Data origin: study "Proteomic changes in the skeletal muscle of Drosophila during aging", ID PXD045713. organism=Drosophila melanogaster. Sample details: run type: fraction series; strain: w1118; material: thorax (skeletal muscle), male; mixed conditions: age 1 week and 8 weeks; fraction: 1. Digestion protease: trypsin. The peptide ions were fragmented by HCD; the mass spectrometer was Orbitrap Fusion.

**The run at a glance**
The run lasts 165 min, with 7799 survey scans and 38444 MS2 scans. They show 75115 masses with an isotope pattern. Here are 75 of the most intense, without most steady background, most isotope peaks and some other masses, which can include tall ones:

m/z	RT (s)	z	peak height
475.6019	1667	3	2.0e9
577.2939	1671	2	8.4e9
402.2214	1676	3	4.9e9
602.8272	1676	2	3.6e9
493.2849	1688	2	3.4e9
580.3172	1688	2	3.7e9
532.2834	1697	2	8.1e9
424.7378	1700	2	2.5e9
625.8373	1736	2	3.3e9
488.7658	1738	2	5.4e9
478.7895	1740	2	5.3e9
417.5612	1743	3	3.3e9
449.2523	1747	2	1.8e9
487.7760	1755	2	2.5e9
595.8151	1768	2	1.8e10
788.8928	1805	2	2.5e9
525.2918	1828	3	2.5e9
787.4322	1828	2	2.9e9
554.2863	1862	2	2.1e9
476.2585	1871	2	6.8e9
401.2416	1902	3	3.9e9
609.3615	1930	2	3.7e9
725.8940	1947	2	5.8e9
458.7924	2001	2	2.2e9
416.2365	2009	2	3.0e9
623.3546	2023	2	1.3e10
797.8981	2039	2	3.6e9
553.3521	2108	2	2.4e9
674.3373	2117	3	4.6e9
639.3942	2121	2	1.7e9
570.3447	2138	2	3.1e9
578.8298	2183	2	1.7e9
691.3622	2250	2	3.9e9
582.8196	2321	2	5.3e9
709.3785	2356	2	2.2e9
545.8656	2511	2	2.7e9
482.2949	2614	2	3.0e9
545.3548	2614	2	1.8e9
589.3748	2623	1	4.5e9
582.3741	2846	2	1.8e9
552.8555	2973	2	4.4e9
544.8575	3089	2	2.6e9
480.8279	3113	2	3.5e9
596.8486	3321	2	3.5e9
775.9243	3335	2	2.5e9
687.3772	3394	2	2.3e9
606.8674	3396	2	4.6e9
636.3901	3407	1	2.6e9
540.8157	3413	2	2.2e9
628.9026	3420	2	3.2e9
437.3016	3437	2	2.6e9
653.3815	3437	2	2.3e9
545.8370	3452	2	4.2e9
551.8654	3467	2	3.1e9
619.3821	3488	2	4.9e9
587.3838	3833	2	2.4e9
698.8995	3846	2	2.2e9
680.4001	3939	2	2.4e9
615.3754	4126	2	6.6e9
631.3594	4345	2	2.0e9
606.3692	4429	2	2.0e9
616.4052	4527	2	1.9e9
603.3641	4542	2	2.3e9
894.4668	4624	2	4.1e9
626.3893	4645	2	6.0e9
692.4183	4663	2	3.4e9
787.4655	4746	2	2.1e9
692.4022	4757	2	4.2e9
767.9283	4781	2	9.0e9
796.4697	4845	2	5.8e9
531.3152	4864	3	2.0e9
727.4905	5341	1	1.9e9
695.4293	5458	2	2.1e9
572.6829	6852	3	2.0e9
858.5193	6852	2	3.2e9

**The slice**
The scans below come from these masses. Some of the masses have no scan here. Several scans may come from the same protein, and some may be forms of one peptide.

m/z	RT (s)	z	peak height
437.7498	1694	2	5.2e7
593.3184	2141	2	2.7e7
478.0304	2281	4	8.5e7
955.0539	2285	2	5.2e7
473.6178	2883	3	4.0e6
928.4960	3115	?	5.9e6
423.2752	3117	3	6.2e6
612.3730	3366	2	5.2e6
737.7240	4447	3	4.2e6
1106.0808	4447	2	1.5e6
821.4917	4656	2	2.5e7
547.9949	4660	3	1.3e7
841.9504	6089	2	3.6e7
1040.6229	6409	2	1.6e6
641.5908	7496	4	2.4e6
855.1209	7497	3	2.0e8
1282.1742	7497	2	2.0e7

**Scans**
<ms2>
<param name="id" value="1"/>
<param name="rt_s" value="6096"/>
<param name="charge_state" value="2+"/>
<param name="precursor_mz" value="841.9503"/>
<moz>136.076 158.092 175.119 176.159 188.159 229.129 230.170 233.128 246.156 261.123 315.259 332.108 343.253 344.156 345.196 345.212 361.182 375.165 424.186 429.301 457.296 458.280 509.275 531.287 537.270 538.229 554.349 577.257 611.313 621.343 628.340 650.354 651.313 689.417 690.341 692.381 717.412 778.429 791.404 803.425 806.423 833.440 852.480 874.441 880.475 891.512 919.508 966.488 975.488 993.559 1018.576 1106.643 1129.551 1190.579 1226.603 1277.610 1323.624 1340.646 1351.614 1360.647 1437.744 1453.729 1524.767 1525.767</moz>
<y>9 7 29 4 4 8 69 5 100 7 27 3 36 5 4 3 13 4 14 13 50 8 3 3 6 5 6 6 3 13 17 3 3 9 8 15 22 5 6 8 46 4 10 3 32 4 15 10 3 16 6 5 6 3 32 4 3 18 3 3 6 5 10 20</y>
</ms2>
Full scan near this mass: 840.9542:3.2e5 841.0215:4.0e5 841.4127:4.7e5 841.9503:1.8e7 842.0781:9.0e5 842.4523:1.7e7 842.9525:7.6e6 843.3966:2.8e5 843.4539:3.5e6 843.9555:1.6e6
Plausible peptides:
- (+229.16)-LNPYYILSEDAR: near certain, 99%
From: Haloacid dehalogenase-like hydrolase domain-containing protein 2 (15010468, Q9VLM9)
Interpreted peaks: imm(Y) at 136.076 | y1-NH3 at 158.092 | y1 at 175.119 | y2-NH3 at 229.129 | cleaved tag at 230.170 | int(PY-CO) at 233.128 | y2 at 246.156 | int(PY) at 261.123 | a1 at 315.259 | int(SED) at 332.108 | b1 at 343.253 | y3-NH3 at 344.156 | y3 at 361.182 | int(NPY) at 375.165 | int(PYY) at 424.186 | a2 at 429.301 | b2 at 457.296 | int(PYYI) at 537.270 | int(NPYY) at 538.229 | b3 at 554.349 | y5 at 577.257 | int(PYYIL) at 650.354 | a4 at 689.417 | y6 at 690.341 | b4 at 717.412 | y7 at 803.425 | parent-NH3^2 at 833.440 | a5 at 852.480 | b5 at 880.475 | y8 at 966.488 | b6 at 993.559 | b7 at 1106.643 | y9 at 1129.551 | y10 at 1226.603 | y11-NH3 at 1323.624 | y11 at 1340.646 | b10 at 1437.744

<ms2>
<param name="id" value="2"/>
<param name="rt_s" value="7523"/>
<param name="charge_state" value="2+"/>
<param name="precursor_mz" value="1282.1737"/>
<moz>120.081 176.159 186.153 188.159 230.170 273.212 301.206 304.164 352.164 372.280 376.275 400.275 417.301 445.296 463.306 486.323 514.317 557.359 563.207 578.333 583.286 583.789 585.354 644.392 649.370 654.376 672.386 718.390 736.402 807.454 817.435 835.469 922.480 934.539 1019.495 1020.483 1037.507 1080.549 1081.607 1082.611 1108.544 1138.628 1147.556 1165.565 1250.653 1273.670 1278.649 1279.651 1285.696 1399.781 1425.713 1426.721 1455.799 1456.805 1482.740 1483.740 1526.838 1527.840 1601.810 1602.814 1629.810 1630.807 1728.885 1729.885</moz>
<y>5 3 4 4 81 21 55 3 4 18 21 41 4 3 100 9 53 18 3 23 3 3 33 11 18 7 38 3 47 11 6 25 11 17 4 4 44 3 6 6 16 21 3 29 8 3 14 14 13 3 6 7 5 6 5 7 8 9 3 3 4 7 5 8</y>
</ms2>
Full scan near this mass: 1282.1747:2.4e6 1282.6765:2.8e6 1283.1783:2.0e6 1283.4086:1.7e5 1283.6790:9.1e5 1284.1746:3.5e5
Plausible peptides:
- (+229.16)-AVNASYSDAGLFGFVVSADSK(+229.16): near certain, 99%
From: AT02348p (UQCR-C2, Q9VV75)
Interpreted peaks: imm(F) at 120.081 | cleaved tag at 230.170 | a1 at 273.212 | b1 at 301.206 | int(GFV) at 304.164 | int(FGF) at 352.164 | a2 at 372.280 | y1 at 376.275 | b2 at 400.275 | y2-H2O at 445.296 | y2 at 463.306 | a3 at 486.323 | b3 at 514.317 | a4 at 557.359 | y3 at 578.333 | b4 at 585.354 | a5 at 644.392 | y4 at 649.370 | b5-H2O at 654.376 | b5 at 672.386 | y5-H2O at 718.390 | y5 at 736.402 | b6-H2O at 817.435 | y6 at 835.469 | b7 at 922.480 | y7 at 934.539 | b8-H2O at 1019.495 | b8-NH3 at 1020.483 | b8 at 1037.507 | a9 at 1080.549 | y8 at 1081.607 | y8+i at 1082.611 | b9 at 1108.544 | y9 at 1138.628 | b10-H2O at 1147.556 | b10 at 1165.565 | a11 at 1250.653 | parent-NH3^2 at 1273.670 | b11 at 1278.649 | b11+i at 1279.651 | y10 at 1285.696 | b12 at 1425.713 | b12+i at 1426.721 | y12 at 1455.799 | y12+i at 1456.805 | b13 at 1482.740 | b13+i at 1483.740 | y13 at 1526.838 | y13+i at 1527.840 | a14 at 1601.810 | a14+i at 1602.814 | b14 at 1629.810 | b14+i at 1630.807 | b15 at 1728.885 | b15+i at 1729.885

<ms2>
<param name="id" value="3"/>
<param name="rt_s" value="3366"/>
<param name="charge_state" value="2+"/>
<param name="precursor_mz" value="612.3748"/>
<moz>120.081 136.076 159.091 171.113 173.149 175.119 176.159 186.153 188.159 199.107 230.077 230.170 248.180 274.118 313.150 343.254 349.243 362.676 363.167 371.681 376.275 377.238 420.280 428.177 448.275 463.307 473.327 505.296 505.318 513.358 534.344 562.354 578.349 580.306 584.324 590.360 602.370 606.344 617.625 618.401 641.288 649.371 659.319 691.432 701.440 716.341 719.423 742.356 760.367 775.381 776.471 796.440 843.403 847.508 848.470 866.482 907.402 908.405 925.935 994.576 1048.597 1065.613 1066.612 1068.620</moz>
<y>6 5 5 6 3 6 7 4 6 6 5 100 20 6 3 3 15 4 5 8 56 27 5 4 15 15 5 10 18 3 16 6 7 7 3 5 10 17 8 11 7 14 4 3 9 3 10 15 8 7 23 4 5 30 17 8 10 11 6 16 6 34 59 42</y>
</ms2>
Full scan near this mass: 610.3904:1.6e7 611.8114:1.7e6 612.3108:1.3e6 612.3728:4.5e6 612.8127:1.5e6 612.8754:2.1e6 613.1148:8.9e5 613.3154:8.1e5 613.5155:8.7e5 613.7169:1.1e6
Plausible peptides:
- (+229.16)-FAGTLEK(+229.16): near certain, 99%
From: Probable RNA polymerase II nuclear localization protein SLC7A6OS (fs(2)ltoPP43, Q9VIR9)
Interpreted peaks: imm(F) at 120.081 | cleaved tag at 230.170 | a1 at 349.243 | y1 at 376.275 | b1 at 377.238 | a2 at 420.280 | b2 at 448.275 | b3 at 505.296 | y2 at 505.318 | a4 at 578.349 | b4 at 606.344 | y3 at 618.401 | a5 at 691.432 | y4-H2O at 701.440 | b5 at 719.423 | y5 at 776.471 | y6 at 847.508 | b6 at 848.470

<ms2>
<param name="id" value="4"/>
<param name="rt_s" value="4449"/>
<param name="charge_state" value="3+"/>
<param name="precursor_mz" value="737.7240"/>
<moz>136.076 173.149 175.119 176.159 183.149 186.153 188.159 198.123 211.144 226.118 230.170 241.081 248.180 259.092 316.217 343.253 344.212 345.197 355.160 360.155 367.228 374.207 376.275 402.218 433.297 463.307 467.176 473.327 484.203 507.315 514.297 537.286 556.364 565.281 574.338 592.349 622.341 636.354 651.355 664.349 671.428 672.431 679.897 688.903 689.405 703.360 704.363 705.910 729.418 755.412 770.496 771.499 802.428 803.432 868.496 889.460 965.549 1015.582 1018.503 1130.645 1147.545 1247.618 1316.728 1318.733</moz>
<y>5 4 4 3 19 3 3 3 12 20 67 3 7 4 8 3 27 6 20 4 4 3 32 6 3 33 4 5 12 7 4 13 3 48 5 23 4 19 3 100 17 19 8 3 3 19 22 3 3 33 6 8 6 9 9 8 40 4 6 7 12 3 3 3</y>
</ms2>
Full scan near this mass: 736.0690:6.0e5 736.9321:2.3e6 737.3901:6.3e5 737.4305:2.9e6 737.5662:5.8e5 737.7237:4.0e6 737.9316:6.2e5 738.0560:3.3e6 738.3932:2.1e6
Plausible peptides:
- (+229.16)-DGYVPQEEVPLYESK(+229.16): near certain, 99%
From: Partner of Y14 and mago (Pym, P82804)
Interpreted peaks: imm(Y) at 136.076 | int(PL-CO) at 183.149 | int(PQ-CO) at 198.123 | int(PL) at 211.144 | int(PQ) at 226.118 | cleaved tag at 230.170 | int(EE-H2O) at 241.081 | int(EE) at 259.092 | b1 at 345.197 | int(PQE) at 355.160 | int(PLY) at 374.207 | y1 at 376.275 | b2 at 402.218 | y2 at 463.307 | int(PQEE) at 484.203 | a3 at 537.286 | b3 at 565.281 | y3-H2O at 574.338 | y3 at 592.349 | a4 at 636.354 | b4 at 664.349 | y4 at 755.412 | y5 at 868.496 | b6 at 889.460 | y6 at 965.549 | b7 at 1018.503 | b8 at 1147.545

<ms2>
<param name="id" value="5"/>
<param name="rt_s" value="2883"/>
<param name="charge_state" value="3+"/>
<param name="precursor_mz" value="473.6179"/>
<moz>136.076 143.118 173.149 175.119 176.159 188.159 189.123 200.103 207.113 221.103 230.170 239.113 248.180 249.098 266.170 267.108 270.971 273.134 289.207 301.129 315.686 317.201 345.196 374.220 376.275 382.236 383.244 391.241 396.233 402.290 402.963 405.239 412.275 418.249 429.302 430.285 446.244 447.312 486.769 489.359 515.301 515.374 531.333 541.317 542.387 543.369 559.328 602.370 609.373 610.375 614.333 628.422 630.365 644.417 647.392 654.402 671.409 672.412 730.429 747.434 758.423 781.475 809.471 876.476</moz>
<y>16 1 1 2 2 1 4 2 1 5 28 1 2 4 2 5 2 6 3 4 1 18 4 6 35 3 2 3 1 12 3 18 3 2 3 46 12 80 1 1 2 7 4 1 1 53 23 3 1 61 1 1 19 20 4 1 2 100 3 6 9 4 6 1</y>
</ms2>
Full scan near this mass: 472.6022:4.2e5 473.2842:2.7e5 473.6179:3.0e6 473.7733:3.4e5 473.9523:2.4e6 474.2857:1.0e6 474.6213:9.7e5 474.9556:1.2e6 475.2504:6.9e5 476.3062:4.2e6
Plausible peptides:
- (+229.16)-SILEHYAK(+229.16): near certain, 99%
From: Dihydroxyacetone phosphate acyltransferase (Gnpat, A0A0B4KHK0)
Interpreted peaks: imm(Y) at 136.076 | cleaved tag at 230.170 | int(EH-CO) at 239.113 | int(EH-H2O) at 249.098 | int(EH) at 267.108 | int(HY-CO) at 273.134 | a1 at 289.207 | int(HY) at 301.129 | b1 at 317.201 | y4^2 at 374.220 | y1 at 376.275 | b5-H2O^2 at 396.233 | a2 at 402.290 | b5^2 at 405.239 | b2-H2O at 412.275 | y2-H2O at 429.302 | b2 at 430.285 | y2 at 447.312 | b6^2 at 486.769 | a3 at 515.374 | b3 at 543.369 | y3 at 610.375 | a4 at 644.417 | b4-H2O at 654.402 | b4 at 672.412 | y4 at 747.434 | a5 at 781.475 | b5 at 809.471 | y5 at 876.476

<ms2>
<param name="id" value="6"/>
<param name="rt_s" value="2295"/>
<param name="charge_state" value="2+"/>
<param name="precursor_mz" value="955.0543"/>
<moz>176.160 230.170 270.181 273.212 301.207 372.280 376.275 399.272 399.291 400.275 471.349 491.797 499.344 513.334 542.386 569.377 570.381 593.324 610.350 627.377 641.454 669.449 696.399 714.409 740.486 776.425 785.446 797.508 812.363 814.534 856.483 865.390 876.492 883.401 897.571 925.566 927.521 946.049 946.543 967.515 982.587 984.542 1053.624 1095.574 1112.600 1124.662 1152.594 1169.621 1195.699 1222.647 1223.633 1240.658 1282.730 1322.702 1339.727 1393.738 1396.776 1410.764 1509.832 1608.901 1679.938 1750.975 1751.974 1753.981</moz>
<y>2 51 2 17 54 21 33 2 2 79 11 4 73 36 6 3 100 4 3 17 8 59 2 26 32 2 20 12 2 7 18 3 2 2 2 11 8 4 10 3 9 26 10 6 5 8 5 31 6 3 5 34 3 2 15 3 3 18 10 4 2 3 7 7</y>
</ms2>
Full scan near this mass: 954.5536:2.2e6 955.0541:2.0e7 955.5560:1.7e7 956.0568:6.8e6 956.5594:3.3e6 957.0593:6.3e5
Plausible peptides:
- (+229.16)-AVVAVAGQGAAASNHK(+229.16): near certain, 99%
From: AT02348p (UQCR-C2, Q9VV75)
Interpreted peaks: cleaved tag at 230.170 | int(VVA) at 270.181 | a1 at 273.212 | b1 at 301.207 | a2 at 372.280 | y1 at 376.275 | b2 at 400.275 | a3 at 471.349 | b3 at 499.344 | y2 at 513.334 | a4 at 542.386 | b4 at 570.381 | y3-NH3 at 610.350 | y3 at 627.377 | a5 at 641.454 | b5 at 669.449 | y4-H2O at 696.399 | y4 at 714.409 | b6 at 740.486 | y5 at 785.446 | b7 at 797.508 | y6 at 856.483 | a8 at 897.571 | b8 at 925.566 | y7 at 927.521 | parent-H2O^2 at 946.049 | parent-NH3^2 at 946.543 | y8-NH3 at 967.515 | b9 at 982.587 | y8 at 984.542 | b10 at 1053.624 | y9-NH3 at 1095.574 | y9 at 1112.600 | b11 at 1124.662 | y10-NH3 at 1152.594 | y10 at 1169.621 | b12 at 1195.699 | y11-H2O at 1222.647 | y11-NH3 at 1223.633 | y11 at 1240.658 | b13 at 1282.730 | y12-NH3 at 1322.702 | y12 at 1339.727 | y13-NH3 at 1393.738 | b14 at 1396.776 | y13 at 1410.764 | y14 at 1509.832 | y15 at 1608.901

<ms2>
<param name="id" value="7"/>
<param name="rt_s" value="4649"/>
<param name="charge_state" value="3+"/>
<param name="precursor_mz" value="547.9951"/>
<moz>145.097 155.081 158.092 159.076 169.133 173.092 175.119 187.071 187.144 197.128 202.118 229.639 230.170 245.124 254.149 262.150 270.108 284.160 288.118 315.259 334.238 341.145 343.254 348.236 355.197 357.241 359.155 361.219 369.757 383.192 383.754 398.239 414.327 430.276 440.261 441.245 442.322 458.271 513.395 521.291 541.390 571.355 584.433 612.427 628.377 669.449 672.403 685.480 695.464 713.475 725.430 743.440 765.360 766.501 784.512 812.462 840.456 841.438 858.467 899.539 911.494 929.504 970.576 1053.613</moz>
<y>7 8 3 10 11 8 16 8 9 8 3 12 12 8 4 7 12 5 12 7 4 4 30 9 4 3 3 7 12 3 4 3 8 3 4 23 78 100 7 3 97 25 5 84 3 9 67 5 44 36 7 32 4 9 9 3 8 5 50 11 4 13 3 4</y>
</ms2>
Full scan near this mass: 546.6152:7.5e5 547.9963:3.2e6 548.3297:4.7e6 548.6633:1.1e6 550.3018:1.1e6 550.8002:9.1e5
Plausible peptides:
- (+229.16)-LVVATADATLPVSR: near certain, 99%
From: AT02348p (UQCR-C2, Q9VV75)
Interpreted peaks: int(AT-CO) at 145.097 | int(AT-H2O) at 155.081 | y1-NH3 at 158.092 | int(AD-CO) at 159.076 | int(PV-CO) at 169.133 | int(AT) at 173.092 | y1 at 175.119 | int(AD) at 187.071 | int(PV) at 197.128 | y4^2 at 229.639 | cleaved tag at 230.170 | y2-NH3 at 245.124 | y2 at 262.150 | int(TAD-H2O) at 270.108 | int(PVS) at 284.160 | int(TAD) at 288.118 | a1 at 315.259 | b1 at 343.254 | int(ATAD) at 359.155 | y3 at 361.219 | a2 at 414.327 | y4-H2O at 440.261 | y4-NH3 at 441.245 | b2 at 442.322 | y4 at 458.271 | a3 at 513.395 | b3 at 541.390 | y5 at 571.355 | a4 at 584.433 | b4 at 612.427 | y6 at 672.403 | a5 at 685.480 | b5-H2O at 695.464 | b5 at 713.475 | y7-H2O at 725.430 | y7 at 743.440 | b6-H2O at 766.501 | b6 at 784.512 | y8-H2O at 840.456 | y8-NH3 at 841.438 | y8 at 858.467 | b7 at 899.539 | y9-H2O at 911.494 | y9 at 929.504 | b8 at 970.576 | b9-H2O at 1053.613

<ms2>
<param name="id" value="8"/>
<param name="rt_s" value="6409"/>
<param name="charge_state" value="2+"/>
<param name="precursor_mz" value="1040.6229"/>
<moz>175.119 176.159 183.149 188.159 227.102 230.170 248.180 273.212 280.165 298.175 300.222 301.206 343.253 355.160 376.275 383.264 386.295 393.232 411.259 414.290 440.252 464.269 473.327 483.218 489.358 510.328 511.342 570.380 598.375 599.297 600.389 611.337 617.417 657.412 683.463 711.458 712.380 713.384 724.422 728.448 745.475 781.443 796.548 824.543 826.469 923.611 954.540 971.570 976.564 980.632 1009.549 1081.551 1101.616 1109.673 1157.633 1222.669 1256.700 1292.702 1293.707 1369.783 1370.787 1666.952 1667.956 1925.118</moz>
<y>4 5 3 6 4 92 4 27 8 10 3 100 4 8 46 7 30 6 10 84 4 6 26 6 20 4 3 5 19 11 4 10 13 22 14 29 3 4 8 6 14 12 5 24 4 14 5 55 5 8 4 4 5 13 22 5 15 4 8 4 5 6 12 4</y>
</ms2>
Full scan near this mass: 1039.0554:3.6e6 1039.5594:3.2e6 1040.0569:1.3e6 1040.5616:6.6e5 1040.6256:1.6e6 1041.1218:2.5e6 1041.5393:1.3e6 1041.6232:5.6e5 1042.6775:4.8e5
Plausible peptides:
- (+229.16)-ALPSLIVGEPEQQLK(+229.16): near certain, 99%
From: GH04232p (CT16527, Q9VPZ5)
Interpreted peaks: int(EP) at 227.102 | cleaved tag at 230.170 | a1 at 273.212 | int(LPS-H2O) at 280.165 | int(LPS) at 298.175 | b1 at 301.206 | int(PEQ) at 355.160 | y1 at 376.275 | int(LIVG) at 383.264 | a2 at 386.295 | int(LPSL) at 411.259 | b2 at 414.290 | int(PEQQ) at 483.218 | y2 at 489.358 | int(PSLIV) at 510.328 | b3 at 511.342 | a4 at 570.380 | b4 at 598.375 | y3-NH3 at 600.389 | y3 at 617.417 | a5 at 683.463 | b5 at 711.458 | y4-NH3 at 728.448 | y4 at 745.475 | a6 at 796.548 | b6 at 824.543 | b7 at 923.611 | y6-NH3 at 954.540 | y6 at 971.570 | b8 at 980.632 | b9 at 1109.673 | y8 at 1157.633 | y9 at 1256.700 | y10 at 1369.783 | y10+i at 1370.787 | y13 at 1666.952

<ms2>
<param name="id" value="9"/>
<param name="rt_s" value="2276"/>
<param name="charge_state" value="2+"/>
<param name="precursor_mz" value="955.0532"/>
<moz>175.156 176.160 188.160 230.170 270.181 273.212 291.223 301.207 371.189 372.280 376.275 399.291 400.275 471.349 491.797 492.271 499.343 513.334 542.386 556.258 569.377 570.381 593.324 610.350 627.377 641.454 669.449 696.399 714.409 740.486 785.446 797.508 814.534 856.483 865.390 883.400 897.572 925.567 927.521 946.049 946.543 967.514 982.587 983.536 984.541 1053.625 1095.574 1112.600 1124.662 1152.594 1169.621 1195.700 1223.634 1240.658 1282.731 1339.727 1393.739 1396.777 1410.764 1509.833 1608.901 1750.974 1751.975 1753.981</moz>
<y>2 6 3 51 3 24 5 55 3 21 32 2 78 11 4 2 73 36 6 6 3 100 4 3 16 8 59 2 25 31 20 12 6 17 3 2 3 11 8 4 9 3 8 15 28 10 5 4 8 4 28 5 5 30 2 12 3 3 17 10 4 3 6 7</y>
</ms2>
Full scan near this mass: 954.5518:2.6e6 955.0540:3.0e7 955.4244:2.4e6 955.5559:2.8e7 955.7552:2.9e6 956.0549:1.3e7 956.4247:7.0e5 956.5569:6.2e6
Same precursor as scan 6 and at about the same time. The peaks in common include scan 6's y8, y9, y10, y11, y12, y13, y14 and y15.
Plausible peptides:
- (+229.16)-AVVAVAGQGAAASNHK(+229.16): near certain, 99%
From: AT02348p (UQCR-C2, Q9VV75)
Interpreted peaks: cleaved tag at 230.170 | int(VVA) at 270.181 | a1 at 273.212 | b1 at 301.207 | a2 at 372.280 | y1 at 376.275 | b2 at 400.275 | a3 at 471.349 | b3 at 499.343 | y2 at 513.334 | a4 at 542.386 | b4 at 570.381 | y3-NH3 at 610.350 | y3 at 627.377 | a5 at 641.454 | b5 at 669.449 | y4-H2O at 696.399 | y4 at 714.409 | b6 at 740.486 | y5 at 785.446 | b7 at 797.508 | y6 at 856.483 | a8 at 897.572 | b8 at 925.567 | y7 at 927.521 | parent-H2O^2 at 946.049 | parent-NH3^2 at 946.543 | y8-NH3 at 967.514 | b9 at 982.587 | y8 at 984.541 | b10 at 1053.625 | y9-NH3 at 1095.574 | y9 at 1112.600 | b11 at 1124.662 | y10-NH3 at 1152.594 | y10 at 1169.621 | b12 at 1195.700 | y11-NH3 at 1223.634 | y11 at 1240.658 | b13 at 1282.731 | y12 at 1339.727 | y13-NH3 at 1393.739 | b14 at 1396.777 | y13 at 1410.764 | y14 at 1509.833 | y15 at 1608.901

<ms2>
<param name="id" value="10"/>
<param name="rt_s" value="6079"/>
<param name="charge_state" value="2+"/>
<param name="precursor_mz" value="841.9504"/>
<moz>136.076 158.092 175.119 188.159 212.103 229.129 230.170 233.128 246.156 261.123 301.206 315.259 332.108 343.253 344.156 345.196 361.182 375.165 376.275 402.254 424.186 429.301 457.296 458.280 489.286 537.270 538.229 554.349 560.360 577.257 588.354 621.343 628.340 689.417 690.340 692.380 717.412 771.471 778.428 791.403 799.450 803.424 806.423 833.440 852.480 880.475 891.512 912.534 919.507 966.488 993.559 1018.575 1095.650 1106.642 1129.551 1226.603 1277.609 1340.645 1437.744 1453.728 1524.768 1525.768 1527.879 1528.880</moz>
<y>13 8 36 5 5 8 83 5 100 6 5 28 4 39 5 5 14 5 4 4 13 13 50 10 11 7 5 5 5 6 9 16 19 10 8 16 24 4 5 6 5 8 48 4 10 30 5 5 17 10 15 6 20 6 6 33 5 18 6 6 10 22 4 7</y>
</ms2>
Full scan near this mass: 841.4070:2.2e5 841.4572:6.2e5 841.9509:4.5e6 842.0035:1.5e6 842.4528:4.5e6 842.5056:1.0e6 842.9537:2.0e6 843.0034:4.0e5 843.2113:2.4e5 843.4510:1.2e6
The same precursor as scan 1 and at about the same time. The peaks in common include that scan's y3, y5, y6, y7, y8, y9, y10 and y11.
Plausible peptides:
- (+229.16)-LNPYYILSEDAR: near certain, 99%
From: Haloacid dehalogenase-like hydrolase domain-containing protein 2 (15010468, Q9VLM9)
Interpreted peaks: imm(Y) at 136.076 | y1-NH3 at 158.092 | y1 at 175.119 | int(NP) at 212.103 | y2-NH3 at 229.129 | cleaved tag at 230.170 | int(PY-CO) at 233.128 | y2 at 246.156 | int(PY) at 261.123 | a1 at 315.259 | int(SED) at 332.108 | b1 at 343.253 | y3-NH3 at 344.156 | y3 at 361.182 | int(NPY) at 375.165 | int(PYY) at 424.186 | a2 at 429.301 | b2 at 457.296 | int(PYYI) at 537.270 | int(NPYY) at 538.229 | b3 at 554.349 | y5 at 577.257 | a4 at 689.417 | y6 at 690.340 | b4 at 717.412 | y7 at 803.424 | parent-NH3^2 at 833.440 | a5 at 852.480 | b5 at 880.475 | y8 at 966.488 | b6 at 993.559 | b7 at 1106.642 | y9 at 1129.551 | y10 at 1226.603 | y11 at 1340.645 | b10 at 1437.744

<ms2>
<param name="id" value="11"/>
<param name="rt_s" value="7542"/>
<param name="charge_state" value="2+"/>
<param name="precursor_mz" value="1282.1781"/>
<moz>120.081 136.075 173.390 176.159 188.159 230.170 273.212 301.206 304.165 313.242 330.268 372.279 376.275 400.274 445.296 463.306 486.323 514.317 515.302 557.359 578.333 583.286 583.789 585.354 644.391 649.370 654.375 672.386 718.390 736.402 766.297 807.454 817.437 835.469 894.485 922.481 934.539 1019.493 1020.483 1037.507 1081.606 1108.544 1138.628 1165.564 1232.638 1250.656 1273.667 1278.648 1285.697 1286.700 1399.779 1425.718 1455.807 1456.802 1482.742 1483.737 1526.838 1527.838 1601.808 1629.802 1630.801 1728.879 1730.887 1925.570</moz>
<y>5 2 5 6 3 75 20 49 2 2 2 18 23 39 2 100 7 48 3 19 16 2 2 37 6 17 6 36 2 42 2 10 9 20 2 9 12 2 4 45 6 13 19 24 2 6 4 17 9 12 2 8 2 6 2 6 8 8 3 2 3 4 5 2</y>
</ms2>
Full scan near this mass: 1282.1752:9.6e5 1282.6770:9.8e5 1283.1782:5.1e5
Same precursor as scan 2 and at about the same time. Recurring here: scan 2's y5, y6, y7, y8, y9, y10, y12 and y13.
Plausible peptides:
- (+229.16)-AVNASYSDAGLFGFVVSADSK(+229.16): near certain, 99%
From: AT02348p (UQCR-C2, Q9VV75)
Interpreted peaks: imm(F) at 120.081 | imm(Y) at 136.075 | cleaved tag at 230.170 | a1 at 273.212 | b1 at 301.206 | int(GFV) at 304.165 | a2 at 372.279 | y1 at 376.275 | b2 at 400.274 | y2-H2O at 445.296 | y2 at 463.306 | a3 at 486.323 | b3 at 514.317 | a4 at 557.359 | y3 at 578.333 | b4 at 585.354 | a5 at 644.391 | y4 at 649.370 | b5-H2O at 654.375 | b5 at 672.386 | y5-H2O at 718.390 | y5 at 736.402 | b6-H2O at 817.437 | y6 at 835.469 | a7 at 894.485 | b7 at 922.481 | y7 at 934.539 | b8-H2O at 1019.493 | b8-NH3 at 1020.483 | b8 at 1037.507 | y8 at 1081.606 | b9 at 1108.544 | y9 at 1138.628 | b10 at 1165.564 | a11 at 1250.656 | parent-NH3^2 at 1273.667 | b11 at 1278.648 | y10 at 1285.697 | y10+i at 1286.700 | b12 at 1425.718 | y12 at 1455.807 | b13 at 1482.742 | y13 at 1526.838 | y13+i at 1527.838 | a14 at 1601.808 | b14 at 1629.802 | b14+i at 1630.801 | b15 at 1728.879

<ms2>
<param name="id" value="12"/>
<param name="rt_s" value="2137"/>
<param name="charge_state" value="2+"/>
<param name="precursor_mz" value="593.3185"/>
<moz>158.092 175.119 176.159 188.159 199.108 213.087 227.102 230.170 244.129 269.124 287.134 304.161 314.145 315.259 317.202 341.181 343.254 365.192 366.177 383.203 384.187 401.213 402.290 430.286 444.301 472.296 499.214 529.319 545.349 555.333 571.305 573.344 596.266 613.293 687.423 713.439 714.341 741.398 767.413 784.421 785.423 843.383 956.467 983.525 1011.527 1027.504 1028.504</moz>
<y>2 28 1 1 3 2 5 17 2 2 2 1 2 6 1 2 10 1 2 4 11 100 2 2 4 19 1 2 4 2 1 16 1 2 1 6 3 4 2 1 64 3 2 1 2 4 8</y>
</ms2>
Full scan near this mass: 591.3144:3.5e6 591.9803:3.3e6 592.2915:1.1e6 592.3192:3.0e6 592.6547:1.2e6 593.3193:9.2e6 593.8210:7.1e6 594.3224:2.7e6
Plausible peptides:
- (+229.16)-LETPDPER: near certain, 99%
From: LD28549p (Dmel\CG10973, Q95RI2)
Interpreted peaks: y1-NH3 at 158.092 | y1 at 175.119 | int(TP) at 199.108 | int(PD) at 213.087 | int(PE) at 227.102 | cleaved tag at 230.170 | y2-NH3 at 287.134 | y2 at 304.161 | a1 at 315.259 | b1 at 343.254 | y3-H2O at 383.203 | y3-NH3 at 384.187 | y3 at 401.213 | a2 at 444.301 | b2 at 472.296 | y4-NH3 at 499.214 | a3 at 545.349 | b3-H2O at 555.333 | b3 at 573.344 | y5-NH3 at 596.266 | y5 at 613.293 | y6 at 714.341 | b5-H2O at 767.413 | b5 at 785.423 | y7 at 843.383 | a7 at 983.525 | b7 at 1011.527

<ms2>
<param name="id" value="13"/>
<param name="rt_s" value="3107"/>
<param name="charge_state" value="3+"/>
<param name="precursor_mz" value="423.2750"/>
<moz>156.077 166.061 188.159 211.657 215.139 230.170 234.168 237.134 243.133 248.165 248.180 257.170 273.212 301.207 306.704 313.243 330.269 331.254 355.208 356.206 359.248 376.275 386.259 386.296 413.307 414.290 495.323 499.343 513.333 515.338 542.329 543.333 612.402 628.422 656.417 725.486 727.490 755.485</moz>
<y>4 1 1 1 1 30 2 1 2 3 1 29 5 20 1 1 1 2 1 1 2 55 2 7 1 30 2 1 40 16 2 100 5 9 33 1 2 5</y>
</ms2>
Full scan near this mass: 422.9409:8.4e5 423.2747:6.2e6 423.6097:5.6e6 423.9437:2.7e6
Plausible peptides:
- (+229.16)-AIELVHK(+229.16): near certain, 99%
From: AT02348p (UQCR-C2, Q9VV75)
Interpreted peaks: int(IE-CO) at 215.139 | cleaved tag at 230.170 | int(VH) at 237.134 | int(IE) at 243.133 | y2^2 at 257.170 | a1 at 273.212 | b1 at 301.207 | y3^2 at 306.704 | y1-NH3 at 359.248 | y1 at 376.275 | a2 at 386.296 | b2 at 414.290 | y2-H2O at 495.323 | y2 at 513.333 | a3 at 515.338 | b3 at 543.333 | y3 at 612.402 | a4 at 628.422 | b4 at 656.417 | y4 at 725.486 | a5 at 727.490 | b5 at 755.485

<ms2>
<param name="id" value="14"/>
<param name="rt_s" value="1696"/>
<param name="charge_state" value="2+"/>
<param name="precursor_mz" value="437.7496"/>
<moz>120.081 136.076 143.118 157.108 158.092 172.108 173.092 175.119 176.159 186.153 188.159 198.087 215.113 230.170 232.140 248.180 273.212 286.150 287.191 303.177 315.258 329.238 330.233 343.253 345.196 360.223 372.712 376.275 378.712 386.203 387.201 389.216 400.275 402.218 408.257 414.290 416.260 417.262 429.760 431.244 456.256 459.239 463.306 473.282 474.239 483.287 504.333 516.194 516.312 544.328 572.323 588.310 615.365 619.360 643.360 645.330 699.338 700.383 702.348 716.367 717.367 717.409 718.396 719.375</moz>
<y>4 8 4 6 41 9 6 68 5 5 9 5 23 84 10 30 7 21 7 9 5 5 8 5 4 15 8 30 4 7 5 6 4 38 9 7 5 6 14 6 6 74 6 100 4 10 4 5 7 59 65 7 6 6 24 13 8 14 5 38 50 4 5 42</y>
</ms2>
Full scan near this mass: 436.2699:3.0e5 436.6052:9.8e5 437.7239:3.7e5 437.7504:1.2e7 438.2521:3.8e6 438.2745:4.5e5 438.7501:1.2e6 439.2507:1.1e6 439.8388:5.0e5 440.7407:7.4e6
Plausible peptides:
- (+229.16)-GDGIAGR: near certain, 99%
From: 2-oxoisovalerate dehydrogenase subunit alpha (Bckdha, Q9VHB8)
Interpreted peaks: y1-H2O at 157.108 | y1-NH3 at 158.092 | y1 at 175.119 | y2-NH3 at 215.113 | cleaved tag at 230.170 | y2 at 232.140 | y3-NH3 at 286.150 | b1 at 287.191 | y3 at 303.177 | b2 at 402.218 | y4 at 416.260 | a3 at 431.244 | y5-NH3 at 456.256 | b3 at 459.239 | y5 at 473.282 | a4 at 544.328 | b4 at 572.323 | y6 at 588.310 | a5 at 615.365 | b5 at 643.360 | b6 at 700.383

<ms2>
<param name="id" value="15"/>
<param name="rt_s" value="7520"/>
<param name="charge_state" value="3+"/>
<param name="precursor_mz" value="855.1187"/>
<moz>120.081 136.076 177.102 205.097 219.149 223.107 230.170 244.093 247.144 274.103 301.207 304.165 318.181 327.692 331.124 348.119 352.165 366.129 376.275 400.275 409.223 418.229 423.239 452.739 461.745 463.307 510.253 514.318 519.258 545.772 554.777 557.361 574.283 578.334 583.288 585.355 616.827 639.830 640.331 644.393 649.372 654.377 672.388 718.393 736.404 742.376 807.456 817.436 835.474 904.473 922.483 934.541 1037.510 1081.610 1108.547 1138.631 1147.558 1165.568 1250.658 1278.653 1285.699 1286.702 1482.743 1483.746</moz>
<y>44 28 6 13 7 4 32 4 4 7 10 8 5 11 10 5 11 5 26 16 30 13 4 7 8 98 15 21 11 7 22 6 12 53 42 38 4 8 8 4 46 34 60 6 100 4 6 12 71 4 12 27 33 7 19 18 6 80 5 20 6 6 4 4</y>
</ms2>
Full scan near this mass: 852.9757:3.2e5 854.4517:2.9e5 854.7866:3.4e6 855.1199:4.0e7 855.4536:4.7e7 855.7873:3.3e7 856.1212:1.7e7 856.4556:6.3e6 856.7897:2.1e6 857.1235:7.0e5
Same neutral mass as scan 2, in a different charge state and at about the same time. Recurring here: that scan's y3, y4, y5, y6, y7, y8, y9 and y10.
Plausible peptides:
- (+229.16)-AVNASYSDAGLFGFVVSADSK(+229.16): near certain, 99%
From: AT02348p (UQCR-C2, Q9VV75)
Interpreted peaks: imm(F) at 120.081 | imm(Y) at 136.076 | int(FG-CO) at 177.102 | int(FG) at 205.097 | int(FV-CO) at 219.149 | cleaved tag at 230.170 | int(DAG) at 244.093 | int(FV) at 247.144 | int(SDA) at 274.103 | b1 at 301.207 | int(GFV) at 304.165 | int(GLF) at 318.181 | int(SDAG) at 331.124 | int(YSD-H2O) at 348.119 | int(FGF) at 352.165 | int(YSD) at 366.129 | y1 at 376.275 | b2 at 400.275 | y2 at 463.307 | b3 at 514.318 | a4 at 557.361 | y3 at 578.334 | b4 at 585.355 | a5 at 644.393 | y4 at 649.372 | b5-H2O at 654.377 | b5 at 672.388 | y5-H2O at 718.393 | y5 at 736.404 | b6-H2O at 817.436 | y6 at 835.474 | b7-H2O at 904.473 | b7 at 922.483 | y7 at 934.541 | b8 at 1037.510 | y8 at 1081.610 | b9 at 1108.547 | y9 at 1138.631 | b10-H2O at 1147.558 | b10 at 1165.568 | a11 at 1250.658 | b11 at 1278.653 | y10 at 1285.699 | y10+i at 1286.702 | b13 at 1482.743 | b13+i at 1483.746

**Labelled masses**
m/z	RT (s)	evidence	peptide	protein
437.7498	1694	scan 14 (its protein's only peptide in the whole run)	(+229.16)-GDGIAGR	Bckdha (rests on one peptide)
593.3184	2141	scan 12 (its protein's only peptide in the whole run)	(+229.16)-LETPDPER	LD28549p (Q95RI2) (rests on one peptide)
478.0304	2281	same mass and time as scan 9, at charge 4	(+229.16)-AVVAVAGQGAAASNHK(+229.16)	UQCR-C2
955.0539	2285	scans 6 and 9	(+229.16)-AVVAVAGQGAAASNHK(+229.16)	UQCR-C2
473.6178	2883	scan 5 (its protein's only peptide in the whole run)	(+229.16)-SILEHYAK(+229.16)	Gnpat (rests on one peptide)
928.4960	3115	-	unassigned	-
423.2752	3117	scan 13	(+229.16)-AIELVHK(+229.16)	UQCR-C2
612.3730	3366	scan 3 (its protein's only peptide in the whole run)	(+229.16)-FAGTLEK(+229.16)	fs(2)ltoPP43 (rests on one peptide)
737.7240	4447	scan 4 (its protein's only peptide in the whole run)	(+229.16)-DGYVPQEEVPLYESK(+229.16)	Pym (rests on one peptide)
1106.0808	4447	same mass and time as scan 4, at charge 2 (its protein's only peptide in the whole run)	(+229.16)-DGYVPQEEVPLYESK(+229.16)	Pym (rests on one peptide)
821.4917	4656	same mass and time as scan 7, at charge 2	(+229.16)-LVVATADATLPVSR	UQCR-C2
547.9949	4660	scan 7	(+229.16)-LVVATADATLPVSR	UQCR-C2
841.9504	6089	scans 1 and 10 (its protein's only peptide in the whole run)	(+229.16)-LNPYYILSEDAR	Haloacid dehalogenase-like hydrolase domain-containing protein 2 (Q9VLM9) (rests on one peptide)
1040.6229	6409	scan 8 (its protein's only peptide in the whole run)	(+229.16)-ALPSLIVGEPEQQLK(+229.16)	GH04232p (Q9VPZ5) (rests on one peptide)
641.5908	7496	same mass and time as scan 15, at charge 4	(+229.16)-AVNASYSDAGLFGFVVSADSK(+229.16)	UQCR-C2
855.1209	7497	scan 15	(+229.16)-AVNASYSDAGLFGFVVSADSK(+229.16)	UQCR-C2
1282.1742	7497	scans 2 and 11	(+229.16)-AVNASYSDAGLFGFVVSADSK(+229.16)	UQCR-C2

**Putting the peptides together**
- Scans 2, 6, 7, 9, 11, 13 and 15: 4 peptides of AT02348p (UQCR-C2, Q9VV75). These scans cover residues 41-54, 164-170, 256-271 and 314-334 of its 440 residues.